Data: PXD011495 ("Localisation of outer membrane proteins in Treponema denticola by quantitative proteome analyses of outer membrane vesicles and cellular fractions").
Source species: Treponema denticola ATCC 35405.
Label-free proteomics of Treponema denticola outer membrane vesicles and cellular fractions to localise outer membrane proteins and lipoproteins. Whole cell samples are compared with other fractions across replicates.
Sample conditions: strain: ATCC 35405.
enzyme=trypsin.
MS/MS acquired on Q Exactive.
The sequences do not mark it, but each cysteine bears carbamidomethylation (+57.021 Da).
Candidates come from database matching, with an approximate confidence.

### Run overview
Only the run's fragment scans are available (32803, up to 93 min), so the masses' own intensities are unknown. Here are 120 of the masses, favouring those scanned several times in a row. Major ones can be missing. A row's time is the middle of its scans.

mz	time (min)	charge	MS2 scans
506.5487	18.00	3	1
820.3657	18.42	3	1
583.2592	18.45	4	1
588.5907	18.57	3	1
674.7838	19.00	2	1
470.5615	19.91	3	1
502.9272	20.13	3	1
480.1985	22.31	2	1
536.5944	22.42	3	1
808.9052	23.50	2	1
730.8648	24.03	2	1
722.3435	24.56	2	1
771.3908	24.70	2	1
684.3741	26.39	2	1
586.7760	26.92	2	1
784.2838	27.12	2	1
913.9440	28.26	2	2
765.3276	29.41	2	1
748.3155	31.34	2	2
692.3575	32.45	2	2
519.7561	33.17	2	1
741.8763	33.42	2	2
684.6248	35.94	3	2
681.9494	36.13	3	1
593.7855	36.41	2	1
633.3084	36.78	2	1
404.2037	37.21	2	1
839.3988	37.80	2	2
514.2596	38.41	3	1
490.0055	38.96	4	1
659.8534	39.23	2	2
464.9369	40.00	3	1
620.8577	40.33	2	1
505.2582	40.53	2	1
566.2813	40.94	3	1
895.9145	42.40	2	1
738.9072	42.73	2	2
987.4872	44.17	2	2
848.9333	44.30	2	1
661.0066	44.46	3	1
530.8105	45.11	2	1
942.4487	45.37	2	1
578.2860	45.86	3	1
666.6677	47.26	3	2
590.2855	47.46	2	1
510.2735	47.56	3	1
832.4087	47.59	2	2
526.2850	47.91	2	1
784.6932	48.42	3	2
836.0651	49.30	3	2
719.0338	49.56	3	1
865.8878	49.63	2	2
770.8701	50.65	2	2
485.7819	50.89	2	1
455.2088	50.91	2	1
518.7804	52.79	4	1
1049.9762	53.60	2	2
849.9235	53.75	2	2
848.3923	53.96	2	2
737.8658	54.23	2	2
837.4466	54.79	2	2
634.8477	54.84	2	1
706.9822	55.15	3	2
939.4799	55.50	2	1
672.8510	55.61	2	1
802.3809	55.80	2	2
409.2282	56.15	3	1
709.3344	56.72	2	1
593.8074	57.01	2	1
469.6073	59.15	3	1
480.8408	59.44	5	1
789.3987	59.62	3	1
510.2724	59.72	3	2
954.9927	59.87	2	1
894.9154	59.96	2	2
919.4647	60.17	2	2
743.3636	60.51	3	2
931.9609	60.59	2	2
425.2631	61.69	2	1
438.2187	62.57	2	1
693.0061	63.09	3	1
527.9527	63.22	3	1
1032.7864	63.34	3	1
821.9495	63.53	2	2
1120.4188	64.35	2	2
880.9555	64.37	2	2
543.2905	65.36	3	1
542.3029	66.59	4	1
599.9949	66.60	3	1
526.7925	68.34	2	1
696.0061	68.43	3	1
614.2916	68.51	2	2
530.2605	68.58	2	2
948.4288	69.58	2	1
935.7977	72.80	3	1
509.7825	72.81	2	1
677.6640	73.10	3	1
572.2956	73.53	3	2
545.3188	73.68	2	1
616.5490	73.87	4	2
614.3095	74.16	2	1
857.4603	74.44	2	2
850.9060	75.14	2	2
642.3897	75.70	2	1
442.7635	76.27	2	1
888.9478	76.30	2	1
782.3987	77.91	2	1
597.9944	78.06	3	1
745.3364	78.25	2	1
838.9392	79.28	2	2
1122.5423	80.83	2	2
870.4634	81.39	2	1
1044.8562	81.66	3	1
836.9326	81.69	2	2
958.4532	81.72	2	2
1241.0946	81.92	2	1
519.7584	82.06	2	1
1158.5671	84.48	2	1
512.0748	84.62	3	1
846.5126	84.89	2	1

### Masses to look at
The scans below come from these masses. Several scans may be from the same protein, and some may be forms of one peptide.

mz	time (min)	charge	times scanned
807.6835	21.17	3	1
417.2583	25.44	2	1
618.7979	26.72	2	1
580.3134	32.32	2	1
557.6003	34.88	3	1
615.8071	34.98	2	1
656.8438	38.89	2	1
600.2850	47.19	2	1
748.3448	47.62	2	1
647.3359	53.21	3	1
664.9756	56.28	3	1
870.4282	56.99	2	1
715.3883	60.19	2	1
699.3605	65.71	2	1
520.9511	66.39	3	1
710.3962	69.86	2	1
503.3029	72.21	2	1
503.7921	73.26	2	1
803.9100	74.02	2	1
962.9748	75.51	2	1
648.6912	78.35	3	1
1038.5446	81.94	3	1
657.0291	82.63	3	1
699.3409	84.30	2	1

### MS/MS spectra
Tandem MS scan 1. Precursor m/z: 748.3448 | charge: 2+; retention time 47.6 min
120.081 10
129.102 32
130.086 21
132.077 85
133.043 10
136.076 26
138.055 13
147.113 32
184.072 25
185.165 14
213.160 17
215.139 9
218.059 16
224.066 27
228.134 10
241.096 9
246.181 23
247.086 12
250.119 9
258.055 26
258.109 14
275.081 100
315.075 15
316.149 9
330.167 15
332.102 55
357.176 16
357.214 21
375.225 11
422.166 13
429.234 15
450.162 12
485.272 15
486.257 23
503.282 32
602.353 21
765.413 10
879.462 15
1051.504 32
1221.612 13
ID: NCGLGDNYVQEVK
Match confidence: 0.99
Peak identities: y1 147.113; y2 246.181; y3 375.225; y4 503.282; y5 602.353; y6 765.413; y7 879.462; y9 1051.504; y11 1221.612; b2 275.081; b3 332.102; y1-H2O 129.102; y1-NH3 130.086; y3-H2O 357.214; y4-H2O 485.272; y4-NH3 486.257; b2-NH3 258.055; b3-NH3 315.075; a2 247.086; int(CG) 218.059; int(VQ) 228.134; int(QE) 258.109; int(VQE) 357.176; int(GDNY) 450.162; Imm-C(cam) 133.043; Imm-Y 136.076

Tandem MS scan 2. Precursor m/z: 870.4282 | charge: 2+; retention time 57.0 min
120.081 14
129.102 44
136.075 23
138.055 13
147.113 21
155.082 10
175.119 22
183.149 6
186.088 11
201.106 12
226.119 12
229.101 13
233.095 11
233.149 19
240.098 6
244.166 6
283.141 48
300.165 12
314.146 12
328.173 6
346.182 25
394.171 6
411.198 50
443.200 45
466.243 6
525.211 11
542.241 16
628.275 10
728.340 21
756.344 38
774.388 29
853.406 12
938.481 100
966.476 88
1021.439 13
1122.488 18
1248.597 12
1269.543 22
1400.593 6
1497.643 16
ID: unknown

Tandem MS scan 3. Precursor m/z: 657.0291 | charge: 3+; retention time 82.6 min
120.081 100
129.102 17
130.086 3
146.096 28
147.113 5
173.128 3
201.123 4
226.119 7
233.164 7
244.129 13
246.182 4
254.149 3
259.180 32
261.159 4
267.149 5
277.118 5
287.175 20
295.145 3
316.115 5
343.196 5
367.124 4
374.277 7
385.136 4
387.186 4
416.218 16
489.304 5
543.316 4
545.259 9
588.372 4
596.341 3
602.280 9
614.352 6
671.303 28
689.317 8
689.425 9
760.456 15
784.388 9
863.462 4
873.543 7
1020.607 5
ID: (+26.02)-IFEEGSLFFLATVDKVK
Match confidence: 0.90
Peak identities: y1 147.113; y2 246.182; y3 374.277; y4 489.304; y5 588.372; y6 689.425; y7 760.456; y8 873.543; y9 1020.607; b2 287.175; b3 416.218; b4 545.259; b5 602.280; b6 689.317; y1-H2O 129.102; y1-NH3 130.086; b6-H2O 671.303; b7-H2O 784.388; a2 259.180; int(SL-CO) 173.128; int(SL) 201.123; int(LF-CO) 233.164; int(DK) 244.129; int(LF) 261.159; int(FF-CO) 267.149; int(FE) 277.118; int(FF) 295.145; int(EEG) 316.115; int(VDK) 343.196; int(EGSL) 387.186; Imm-F 120.081

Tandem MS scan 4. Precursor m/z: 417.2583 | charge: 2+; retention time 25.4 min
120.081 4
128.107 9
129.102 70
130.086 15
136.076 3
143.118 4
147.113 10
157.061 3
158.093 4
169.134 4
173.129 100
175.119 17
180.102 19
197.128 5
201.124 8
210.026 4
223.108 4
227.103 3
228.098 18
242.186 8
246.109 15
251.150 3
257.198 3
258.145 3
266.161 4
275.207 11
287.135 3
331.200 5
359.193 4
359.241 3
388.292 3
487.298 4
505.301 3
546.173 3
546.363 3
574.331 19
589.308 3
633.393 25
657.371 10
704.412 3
ID: SISSALKK
Match confidence: 0.98
Peak identities: y1 147.113; y2 275.207; y3 388.292; y5 546.363; y6 633.393; b2 201.124; y1-H2O 129.102; y1-NH3 130.086; y2-H2O 257.198; a2 173.129; int(SSA-H2O) 228.098; int(SSA) 246.109; int(ISSA) 359.193

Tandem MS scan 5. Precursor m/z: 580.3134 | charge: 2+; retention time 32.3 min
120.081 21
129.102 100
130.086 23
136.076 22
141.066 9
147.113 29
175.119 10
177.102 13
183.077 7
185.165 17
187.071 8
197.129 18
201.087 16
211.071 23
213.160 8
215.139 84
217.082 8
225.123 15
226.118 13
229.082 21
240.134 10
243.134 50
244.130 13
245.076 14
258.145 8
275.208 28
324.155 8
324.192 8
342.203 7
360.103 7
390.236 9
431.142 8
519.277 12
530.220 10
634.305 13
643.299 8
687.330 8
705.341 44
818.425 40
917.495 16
ID: ELVLADEDKK
Match confidence: 0.99
Peak identities: y1 147.113; y2 275.208; y3 390.236; y4 519.277; y5 634.305; y6 705.341; y7 818.425; y8 917.495; b2 243.134; b3 342.203; y1-H2O 129.102; y1-NH3 130.086; y6-H2O 687.330; b2-H2O 225.123; b3-H2O 324.192; a2 215.139; int(LV-CO) 185.165; int(AD) 187.071; int(LV) 213.160; int(DE-CO) 217.082; int(DK) 244.130; int(DE) 245.076; int(DED) 360.103; int(ADED) 431.142

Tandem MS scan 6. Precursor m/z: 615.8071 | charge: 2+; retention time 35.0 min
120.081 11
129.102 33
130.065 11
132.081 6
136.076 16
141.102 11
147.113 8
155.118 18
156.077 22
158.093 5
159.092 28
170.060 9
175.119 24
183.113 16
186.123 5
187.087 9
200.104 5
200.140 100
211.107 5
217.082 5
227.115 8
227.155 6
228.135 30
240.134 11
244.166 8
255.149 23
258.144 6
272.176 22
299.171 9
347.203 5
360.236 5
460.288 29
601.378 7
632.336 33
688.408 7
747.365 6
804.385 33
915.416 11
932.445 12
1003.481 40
ID: NIAQGDGDLTAR
Match confidence: 0.99
Peak identities: y1 175.119; y3 347.203; y4 460.288; y6 632.336; y7 747.365; y8 804.385; y9 932.445; y10 1003.481; b2 228.135; b3 299.171; y1-NH3 158.093; y9-NH3 915.416; b2-NH3 211.107; a2 200.140; int(AQ) 200.104

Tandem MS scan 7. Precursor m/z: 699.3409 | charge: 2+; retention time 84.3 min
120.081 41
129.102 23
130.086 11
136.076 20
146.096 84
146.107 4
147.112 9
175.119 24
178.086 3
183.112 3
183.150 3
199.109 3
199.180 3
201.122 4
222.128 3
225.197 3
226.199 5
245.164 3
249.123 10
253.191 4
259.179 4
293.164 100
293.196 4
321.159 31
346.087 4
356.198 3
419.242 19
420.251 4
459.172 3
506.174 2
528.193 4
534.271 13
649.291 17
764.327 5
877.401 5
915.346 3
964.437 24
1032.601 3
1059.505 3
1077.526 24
ID: no confident match

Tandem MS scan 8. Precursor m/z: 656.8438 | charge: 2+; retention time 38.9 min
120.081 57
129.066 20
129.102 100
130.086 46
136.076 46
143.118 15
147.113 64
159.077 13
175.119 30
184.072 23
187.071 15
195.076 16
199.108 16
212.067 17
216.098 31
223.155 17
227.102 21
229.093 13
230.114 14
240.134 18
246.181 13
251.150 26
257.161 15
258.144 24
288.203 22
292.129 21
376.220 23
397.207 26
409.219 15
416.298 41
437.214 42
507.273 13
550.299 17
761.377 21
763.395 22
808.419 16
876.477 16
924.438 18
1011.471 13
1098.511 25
ID: DALHLSNSVTQK
Match confidence: 0.99
Peak identities: y1 147.113; y3 376.220; y7 763.395; y8 876.477; y9++ 507.273; b2 187.071; b4 437.214; b5 550.299; y1-H2O 129.102; y1-NH3 130.086; y2-H2O 257.161; y2-NH3 258.144; a2 159.077; a4 409.219

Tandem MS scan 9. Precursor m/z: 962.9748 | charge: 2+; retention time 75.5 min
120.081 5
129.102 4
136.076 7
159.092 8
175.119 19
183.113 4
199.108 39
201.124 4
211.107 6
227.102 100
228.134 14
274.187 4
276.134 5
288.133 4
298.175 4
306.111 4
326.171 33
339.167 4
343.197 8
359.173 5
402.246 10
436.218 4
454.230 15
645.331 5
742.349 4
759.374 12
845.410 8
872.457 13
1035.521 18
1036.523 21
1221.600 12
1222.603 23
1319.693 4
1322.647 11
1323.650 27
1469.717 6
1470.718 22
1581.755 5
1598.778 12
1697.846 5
ID: not identified

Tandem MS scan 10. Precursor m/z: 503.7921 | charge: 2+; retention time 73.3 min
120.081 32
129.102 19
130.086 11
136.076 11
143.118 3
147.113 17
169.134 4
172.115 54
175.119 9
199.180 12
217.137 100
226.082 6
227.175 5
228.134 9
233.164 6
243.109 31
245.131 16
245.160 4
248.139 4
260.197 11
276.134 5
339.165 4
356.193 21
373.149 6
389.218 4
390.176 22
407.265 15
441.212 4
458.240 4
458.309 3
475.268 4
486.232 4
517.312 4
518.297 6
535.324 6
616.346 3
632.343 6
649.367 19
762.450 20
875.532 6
ID: MLINQFLK
Match confidence: 0.99
Peak identities: y1 147.113; y2 260.197; y3 407.265; y4 535.324; y5 649.367; y6 762.450; y7 875.532; b2 245.131; y1-H2O 129.102; y1-NH3 130.086; y4-H2O 517.312; y4-NH3 518.297; y5-NH3 632.343; a2 217.137; int(LI-CO) 199.180; int(LI) 227.175; int(IN) 228.134; int(NQ) 243.109; int(QF-CO) 248.139; int(QF) 276.134; int(INQ) 356.193; int(QFL) 389.218; int(NQF) 390.176; Imm-F 120.081

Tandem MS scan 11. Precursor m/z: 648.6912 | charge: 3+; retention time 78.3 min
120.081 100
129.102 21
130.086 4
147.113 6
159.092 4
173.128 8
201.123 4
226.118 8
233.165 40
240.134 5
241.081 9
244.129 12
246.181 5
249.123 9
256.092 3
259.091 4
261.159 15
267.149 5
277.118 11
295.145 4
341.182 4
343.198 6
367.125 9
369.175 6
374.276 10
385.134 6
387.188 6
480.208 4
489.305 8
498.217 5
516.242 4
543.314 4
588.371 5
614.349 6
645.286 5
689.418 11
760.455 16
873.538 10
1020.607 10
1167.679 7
ID: IFEEGSLFFLATVDKVK isolated at M+1
Match confidence: 0.99
Peak identities: y1 147.113; y2 246.181; y3 374.276; y4 489.305; y5 588.371; y6 689.418; y7 760.455; y8 873.538; y9 1020.607; y10 1167.679; b2 261.159; y1-H2O 129.102; y1-NH3 130.086; b6-H2O 645.286; a2 233.165; int(SL-CO) 173.128; int(SL) 201.123; int(EE-H2O) 241.081; int(DK) 244.129; int(FE-CO) 249.123; int(EE) 259.091; int(FF-CO) 267.149; int(FE) 277.118; int(FF) 295.145; int(VDK) 343.198; int(EGSL) 387.188; Imm-F 120.081

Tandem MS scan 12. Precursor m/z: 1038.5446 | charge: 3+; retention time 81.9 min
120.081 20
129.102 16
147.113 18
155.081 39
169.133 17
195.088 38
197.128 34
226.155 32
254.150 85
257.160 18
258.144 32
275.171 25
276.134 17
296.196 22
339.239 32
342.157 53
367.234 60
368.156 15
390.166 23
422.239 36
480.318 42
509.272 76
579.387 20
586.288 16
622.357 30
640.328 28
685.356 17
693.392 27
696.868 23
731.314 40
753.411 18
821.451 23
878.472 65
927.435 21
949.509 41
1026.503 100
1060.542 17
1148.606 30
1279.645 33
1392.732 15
ID: GHFPEYPVVPGVILVETMAQAGGAALSFQK
Match confidence: 0.99
Peak identities: y1 147.113; y2 275.171; y3 422.239; y4 509.272; y5 622.357; y6 693.392; y8 821.451; y9 878.472; y10 949.509; y12 1148.606; b2 195.088; b3 342.157; b6 731.314; b8 927.435; b9 1026.503; b12 1279.645; b12++ 640.328; b13 1392.732; b13++ 696.868; b14++ 753.411; y1-H2O 129.102; y2-H2O 257.160; y2-NH3 258.144; y11-NH3 1060.542; int(PG) 155.081; int(PV-CO) 169.133; int(PV) 197.128; int(VPG) 254.150; int(FQ) 276.134; int(PVV) 296.196; int(PGVI) 367.234; int(PEY) 390.166; int(PGVIL) 480.318; int(PGVILV) 579.387; int(PEYPV) 586.288; int(PEYPVV) 685.356; Imm-F 120.081

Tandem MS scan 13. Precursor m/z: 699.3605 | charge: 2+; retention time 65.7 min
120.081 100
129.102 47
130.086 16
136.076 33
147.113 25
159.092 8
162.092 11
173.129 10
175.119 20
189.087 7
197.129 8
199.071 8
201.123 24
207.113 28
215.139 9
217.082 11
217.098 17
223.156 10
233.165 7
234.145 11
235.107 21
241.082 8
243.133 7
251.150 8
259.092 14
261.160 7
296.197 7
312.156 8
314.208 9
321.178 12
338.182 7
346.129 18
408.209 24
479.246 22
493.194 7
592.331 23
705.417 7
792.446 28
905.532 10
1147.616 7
ID: FSEEISILASSSK
Match confidence: 0.99
Peak identities: y1 147.113; y2 234.145; y3 321.178; y4 408.209; y5 479.246; y6 592.331; y7 705.417; y8 792.446; y9 905.532; b2 235.107; b4 493.194; y1-H2O 129.102; y1-NH3 130.086; b2-H2O 217.098; a2 207.113; int(IS-CO) 173.129; int(SE-CO) 189.087; int(SE-H2O) 199.071; int(IS) 201.123; int(EI-CO) 215.139; int(SE) 217.082; int(EE-H2O) 241.082; int(EI) 243.133; int(EE) 259.092; int(ISI-H2O) 296.197; int(ISI) 314.208; Imm-F 120.081

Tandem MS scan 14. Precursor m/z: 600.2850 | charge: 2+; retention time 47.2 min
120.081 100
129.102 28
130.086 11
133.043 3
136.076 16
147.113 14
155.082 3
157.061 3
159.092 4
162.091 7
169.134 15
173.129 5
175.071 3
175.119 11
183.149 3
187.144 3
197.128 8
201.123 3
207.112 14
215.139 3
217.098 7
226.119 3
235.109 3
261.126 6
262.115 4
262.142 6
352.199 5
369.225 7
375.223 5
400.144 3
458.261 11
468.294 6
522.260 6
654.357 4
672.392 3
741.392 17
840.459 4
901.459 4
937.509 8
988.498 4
ID: FSDNTIM(+15.99)LDK
Match confidence: 0.99
Peak identities: y1 147.113; y2 262.142; y3 375.223; y4 522.260; b2 235.109; y1-H2O 129.102; y1-NH3 130.086; y4-CH4SO 458.261; y6-CH4SO 672.392; y8-CH4SO 901.459; y9-CH4SO 988.498; b2-H2O 217.098; a2 207.112; int(TI-CO) 187.144; int(TI-H2O) 197.128; int(TI) 215.139; int(IM(+15.99)) 261.126; Imm-F 120.081

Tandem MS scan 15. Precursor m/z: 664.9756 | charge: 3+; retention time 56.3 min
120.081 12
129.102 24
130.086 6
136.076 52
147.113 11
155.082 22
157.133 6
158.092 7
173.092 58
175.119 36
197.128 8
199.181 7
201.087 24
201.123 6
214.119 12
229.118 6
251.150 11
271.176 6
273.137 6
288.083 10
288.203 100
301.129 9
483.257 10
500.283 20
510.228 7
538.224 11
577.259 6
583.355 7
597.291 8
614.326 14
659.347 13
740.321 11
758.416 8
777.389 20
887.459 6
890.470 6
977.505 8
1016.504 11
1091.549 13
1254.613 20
ID: none found

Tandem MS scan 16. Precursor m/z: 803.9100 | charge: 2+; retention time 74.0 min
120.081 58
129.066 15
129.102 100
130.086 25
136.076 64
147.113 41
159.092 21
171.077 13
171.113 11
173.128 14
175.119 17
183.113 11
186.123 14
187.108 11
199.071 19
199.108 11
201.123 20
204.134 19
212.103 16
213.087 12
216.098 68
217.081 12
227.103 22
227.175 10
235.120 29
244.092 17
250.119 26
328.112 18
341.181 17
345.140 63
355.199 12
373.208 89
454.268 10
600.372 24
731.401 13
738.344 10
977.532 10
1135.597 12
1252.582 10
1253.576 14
ID: TNEVWFVGTSIPEK
Match confidence: 0.90
Peak identities: y1 147.113; y3 373.208; y7 731.401; y9 977.532; b2 216.098; b3 345.140; y1-H2O 129.102; y1-NH3 130.086; y3-H2O 355.199; b2-NH3 199.071; b3-NH3 328.112; int(SI-CO) 173.128; int(SI-H2O) 183.113; int(PE-CO) 199.108; int(SI) 201.123; int(PE) 227.103; int(NE) 244.092; Imm-F 120.081; Imm-W 159.092

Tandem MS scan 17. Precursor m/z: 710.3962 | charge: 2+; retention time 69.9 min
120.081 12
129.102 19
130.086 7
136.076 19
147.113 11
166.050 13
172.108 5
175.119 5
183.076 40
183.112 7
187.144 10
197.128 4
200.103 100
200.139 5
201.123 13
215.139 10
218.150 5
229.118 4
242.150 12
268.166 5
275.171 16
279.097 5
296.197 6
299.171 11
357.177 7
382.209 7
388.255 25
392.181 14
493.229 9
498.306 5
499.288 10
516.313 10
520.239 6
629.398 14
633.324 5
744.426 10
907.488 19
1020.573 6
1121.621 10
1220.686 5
ID: AQVTLYDIQLGAK
Match confidence: 0.99
Peak identities: y1 147.113; y2 218.150; y3 275.171; y4 388.255; y5 516.313; y6 629.398; y7 744.426; y8 907.488; y9 1020.573; y10 1121.621; y11 1220.686; b2 200.103; b3 299.171; y1-H2O 129.102; y1-NH3 130.086; y2-H2O 200.139; y2-NH3 201.123; y5-NH3 499.288; b2-NH3 183.076; b4-H2O 382.209; a2 172.108; int(TL-CO) 187.144; int(TL-H2O) 197.128; int(TL) 215.139; int(DI) 229.118; int(IQ) 242.150; int(YD) 279.097; int(DIQ) 357.177; int(LYD) 392.181; int(TLYD) 493.229; int(YDIQ) 520.239; Imm-Y 136.076

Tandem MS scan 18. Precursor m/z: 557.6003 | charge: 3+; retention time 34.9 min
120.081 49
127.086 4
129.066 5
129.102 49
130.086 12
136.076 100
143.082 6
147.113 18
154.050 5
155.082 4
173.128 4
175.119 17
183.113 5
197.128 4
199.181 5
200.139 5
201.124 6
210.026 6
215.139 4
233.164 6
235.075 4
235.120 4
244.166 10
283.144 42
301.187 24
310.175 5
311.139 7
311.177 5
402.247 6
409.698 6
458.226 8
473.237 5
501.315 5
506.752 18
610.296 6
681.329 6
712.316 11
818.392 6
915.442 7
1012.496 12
ID: no peptide assigned

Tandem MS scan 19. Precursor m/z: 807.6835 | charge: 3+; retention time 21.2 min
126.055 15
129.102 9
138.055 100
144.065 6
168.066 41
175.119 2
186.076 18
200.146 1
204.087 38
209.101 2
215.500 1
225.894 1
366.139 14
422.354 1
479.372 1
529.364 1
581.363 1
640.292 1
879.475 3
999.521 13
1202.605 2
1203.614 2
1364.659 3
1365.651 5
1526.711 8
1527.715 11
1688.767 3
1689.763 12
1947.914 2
ID: none found

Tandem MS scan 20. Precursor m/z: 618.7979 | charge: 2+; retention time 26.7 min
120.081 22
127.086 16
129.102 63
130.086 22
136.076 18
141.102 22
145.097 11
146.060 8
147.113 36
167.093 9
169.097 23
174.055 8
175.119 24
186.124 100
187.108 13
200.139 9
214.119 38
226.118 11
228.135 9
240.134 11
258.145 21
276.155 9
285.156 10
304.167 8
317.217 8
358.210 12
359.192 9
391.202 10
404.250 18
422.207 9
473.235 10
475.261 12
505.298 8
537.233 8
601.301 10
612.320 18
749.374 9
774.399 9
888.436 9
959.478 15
ID: NVANSTLDM(+15.99)QK
Match confidence: 0.99
Peak identities: y1 147.113; y3 422.207; y4 537.233; b2 214.119; b3 285.156; y1-H2O 129.102; y1-NH3 130.086; y2-NH3 258.145; y3-CH4SO 358.210; y4-CH4SO 473.235; y7-CH4SO 774.399; y9-CH4SO 959.478; a2 186.124

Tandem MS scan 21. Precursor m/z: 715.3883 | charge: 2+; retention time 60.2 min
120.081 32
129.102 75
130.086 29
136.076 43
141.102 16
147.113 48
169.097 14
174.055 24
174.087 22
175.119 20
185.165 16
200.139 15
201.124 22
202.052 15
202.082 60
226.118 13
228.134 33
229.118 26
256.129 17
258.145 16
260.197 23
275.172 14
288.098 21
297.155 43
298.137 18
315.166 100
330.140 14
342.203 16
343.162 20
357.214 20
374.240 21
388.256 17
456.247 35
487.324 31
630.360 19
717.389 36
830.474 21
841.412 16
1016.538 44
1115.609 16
ID: NSLVGELSGGQLQK
Match confidence: 0.99
Peak identities: y1 147.113; y2 275.172; y3 388.256; y6 630.360; y7 717.389; y8 830.474; y10 1016.538; y11 1115.609; b2 202.082; b3 315.166; y1-H2O 129.102; y1-NH3 130.086; y2-NH3 258.145; b3-H2O 297.155; b3-NH3 298.137; a2 174.087; int(SL) 201.124; int(SGGQ) 330.140; int(SLVG) 357.214

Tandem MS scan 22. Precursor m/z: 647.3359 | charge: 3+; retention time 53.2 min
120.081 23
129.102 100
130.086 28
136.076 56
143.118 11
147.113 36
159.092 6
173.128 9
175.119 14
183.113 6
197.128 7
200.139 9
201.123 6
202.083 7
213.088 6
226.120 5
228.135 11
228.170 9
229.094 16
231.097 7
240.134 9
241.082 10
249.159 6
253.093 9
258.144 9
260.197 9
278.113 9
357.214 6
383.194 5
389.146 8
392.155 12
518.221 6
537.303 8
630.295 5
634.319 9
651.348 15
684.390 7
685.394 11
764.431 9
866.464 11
ID: VKEYNLNNSNINNYIK
Match confidence: 0.99
Peak identities: y1 147.113; y2 260.197; y4 537.303; y5 651.348; y6 764.431; b2 228.170; b3 357.214; b5 634.319; y1-H2O 129.102; y1-NH3 130.086; int(NNY) 392.155; Imm-Y 136.076

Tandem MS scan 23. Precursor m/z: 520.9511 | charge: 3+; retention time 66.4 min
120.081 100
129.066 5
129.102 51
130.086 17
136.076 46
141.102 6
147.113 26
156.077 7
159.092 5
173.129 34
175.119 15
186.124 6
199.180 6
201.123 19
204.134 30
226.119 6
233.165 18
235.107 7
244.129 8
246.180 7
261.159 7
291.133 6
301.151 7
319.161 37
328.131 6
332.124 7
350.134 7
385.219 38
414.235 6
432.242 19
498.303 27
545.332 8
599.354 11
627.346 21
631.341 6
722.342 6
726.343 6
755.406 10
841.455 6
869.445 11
ID: RIDLEQNFIIN(+0.98)GK
Match confidence: 0.99
Peak identities: y1 147.113; y2 204.134; y3 319.161; y4 432.242; y5 545.332; b3 385.219; b4 498.303; b5 627.346; b6 755.406; b7 869.445; y1-H2O 129.102; y1-NH3 130.086; y2-H2O 186.124; y3-H2O 301.151; y4-H2O 414.235; a5 599.354; a7 841.455; int(FI-CO) 233.165; int(FI) 261.159; Imm-F 120.081

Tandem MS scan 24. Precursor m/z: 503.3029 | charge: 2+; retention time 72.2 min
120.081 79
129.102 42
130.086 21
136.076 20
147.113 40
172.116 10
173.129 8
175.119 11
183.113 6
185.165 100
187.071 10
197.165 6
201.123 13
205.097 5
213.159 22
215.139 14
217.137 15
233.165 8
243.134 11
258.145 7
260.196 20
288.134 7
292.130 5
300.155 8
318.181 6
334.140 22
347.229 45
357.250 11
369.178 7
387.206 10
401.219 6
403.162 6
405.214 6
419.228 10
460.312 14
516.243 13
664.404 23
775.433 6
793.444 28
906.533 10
ID: VLEGFISLK
Match confidence: 0.99
Peak identities: y1 147.113; y2 260.196; y3 347.229; y4 460.312; y6 664.404; y7 793.444; y8 906.533; b2 213.159; y1-H2O 129.102; y1-NH3 130.086; y7-H2O 775.433; a2 185.165; int(IS-CO) 173.129; int(IS-H2O) 183.113; int(EG) 187.071; int(IS) 201.123; int(GF) 205.097; int(LE-CO) 215.139; int(LE) 243.134; int(LEG) 300.155; int(GFI) 318.181; int(EGF) 334.140; int(GFIS) 405.214; Imm-F 120.081

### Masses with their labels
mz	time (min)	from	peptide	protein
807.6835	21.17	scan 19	unknown	-
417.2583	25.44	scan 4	SISSALKK	Methyl-accepting chemotaxis protein (Q73Q04)
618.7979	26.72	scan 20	NVANSTLDM(+15.99)QK	Methyl-accepting chemotaxis protein (Q73Q04)
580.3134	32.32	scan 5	ELVLADEDKK	mgtE
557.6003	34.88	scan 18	unknown	-
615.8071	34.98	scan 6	NIAQGDGDLTAR	Methyl-accepting chemotaxis protein (Q73Q04)
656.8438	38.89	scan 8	DALHLSNSVTQK	Methyl-accepting chemotaxis protein (Q73Q04)
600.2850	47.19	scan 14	FSDNTIM(+15.99)LDK	sufD
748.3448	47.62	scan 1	NCGLGDNYVQEVK	sufD
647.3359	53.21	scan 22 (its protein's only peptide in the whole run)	VKEYNLNNSNINNYIK	Uncharacterized protein (Q73Q84) (rests on one peptide)
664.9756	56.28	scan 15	unknown	-
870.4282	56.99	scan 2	unknown	-
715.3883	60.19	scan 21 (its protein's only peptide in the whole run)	NSLVGELSGGQLQK	ABC transporter, ATP-binding protein (Q73K04) (rests on one peptide)
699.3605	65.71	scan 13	FSEEISILASSSK	Methyl-accepting chemotaxis protein (Q73Q04)
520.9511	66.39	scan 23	RIDLEQNFIIN(+0.98)GK	sufD
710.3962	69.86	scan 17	AQVTLYDIQLGAK	sufD
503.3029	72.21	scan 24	VLEGFISLK	mgtE
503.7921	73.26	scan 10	MLINQFLK	mgtE
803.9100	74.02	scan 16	TNEVWFVGTSIPEK	Methyl-accepting chemotaxis protein (Q73Q04)
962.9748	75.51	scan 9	unknown	-
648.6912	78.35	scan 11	IFEEGSLFFLATVDKVK isolated at M+1	3-hydroxyacyl-[acyl-carrier-protein] dehydratase (Q73PH6)
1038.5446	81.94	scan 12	GHFPEYPVVPGVILVETMAQAGGAALSFQK	3-hydroxyacyl-[acyl-carrier-protein] dehydratase (Q73PH6)
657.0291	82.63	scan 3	(+26.02)-IFEEGSLFFLATVDKVK	3-hydroxyacyl-[acyl-carrier-protein] dehydratase (Q73PH6)
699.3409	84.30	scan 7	unknown	-

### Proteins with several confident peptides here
- Scans 1, 14, 17 and 23: 4 peptides of FeS assembly protein SufD (sufD, Q73PX7). These scans cover residues 69-81, 191-203, 233-245 and 282-291 of its 375 residues.
- Scans 3, 11 and 12: 2 peptides of 3-hydroxyacyl-[acyl-carrier-protein] dehydratase (TDE_0823, Q73PH6). These scans cover residues 46-92 of its 143 residues.
- Scans 4, 6, 8, 13, 16 and 20: 6 peptides of Methyl-accepting chemotaxis protein (TDE_0640, Q73Q04). These scans cover residues 311-324, 372-383, 412-422, 527-538 and 601-621 of its 744 residues.
- Scans 5, 10 and 24: 3 peptides of Magnesium transporter MgtE (mgtE, Q73J58). These scans cover residues 120-127 and 178-196 of its 452 residues.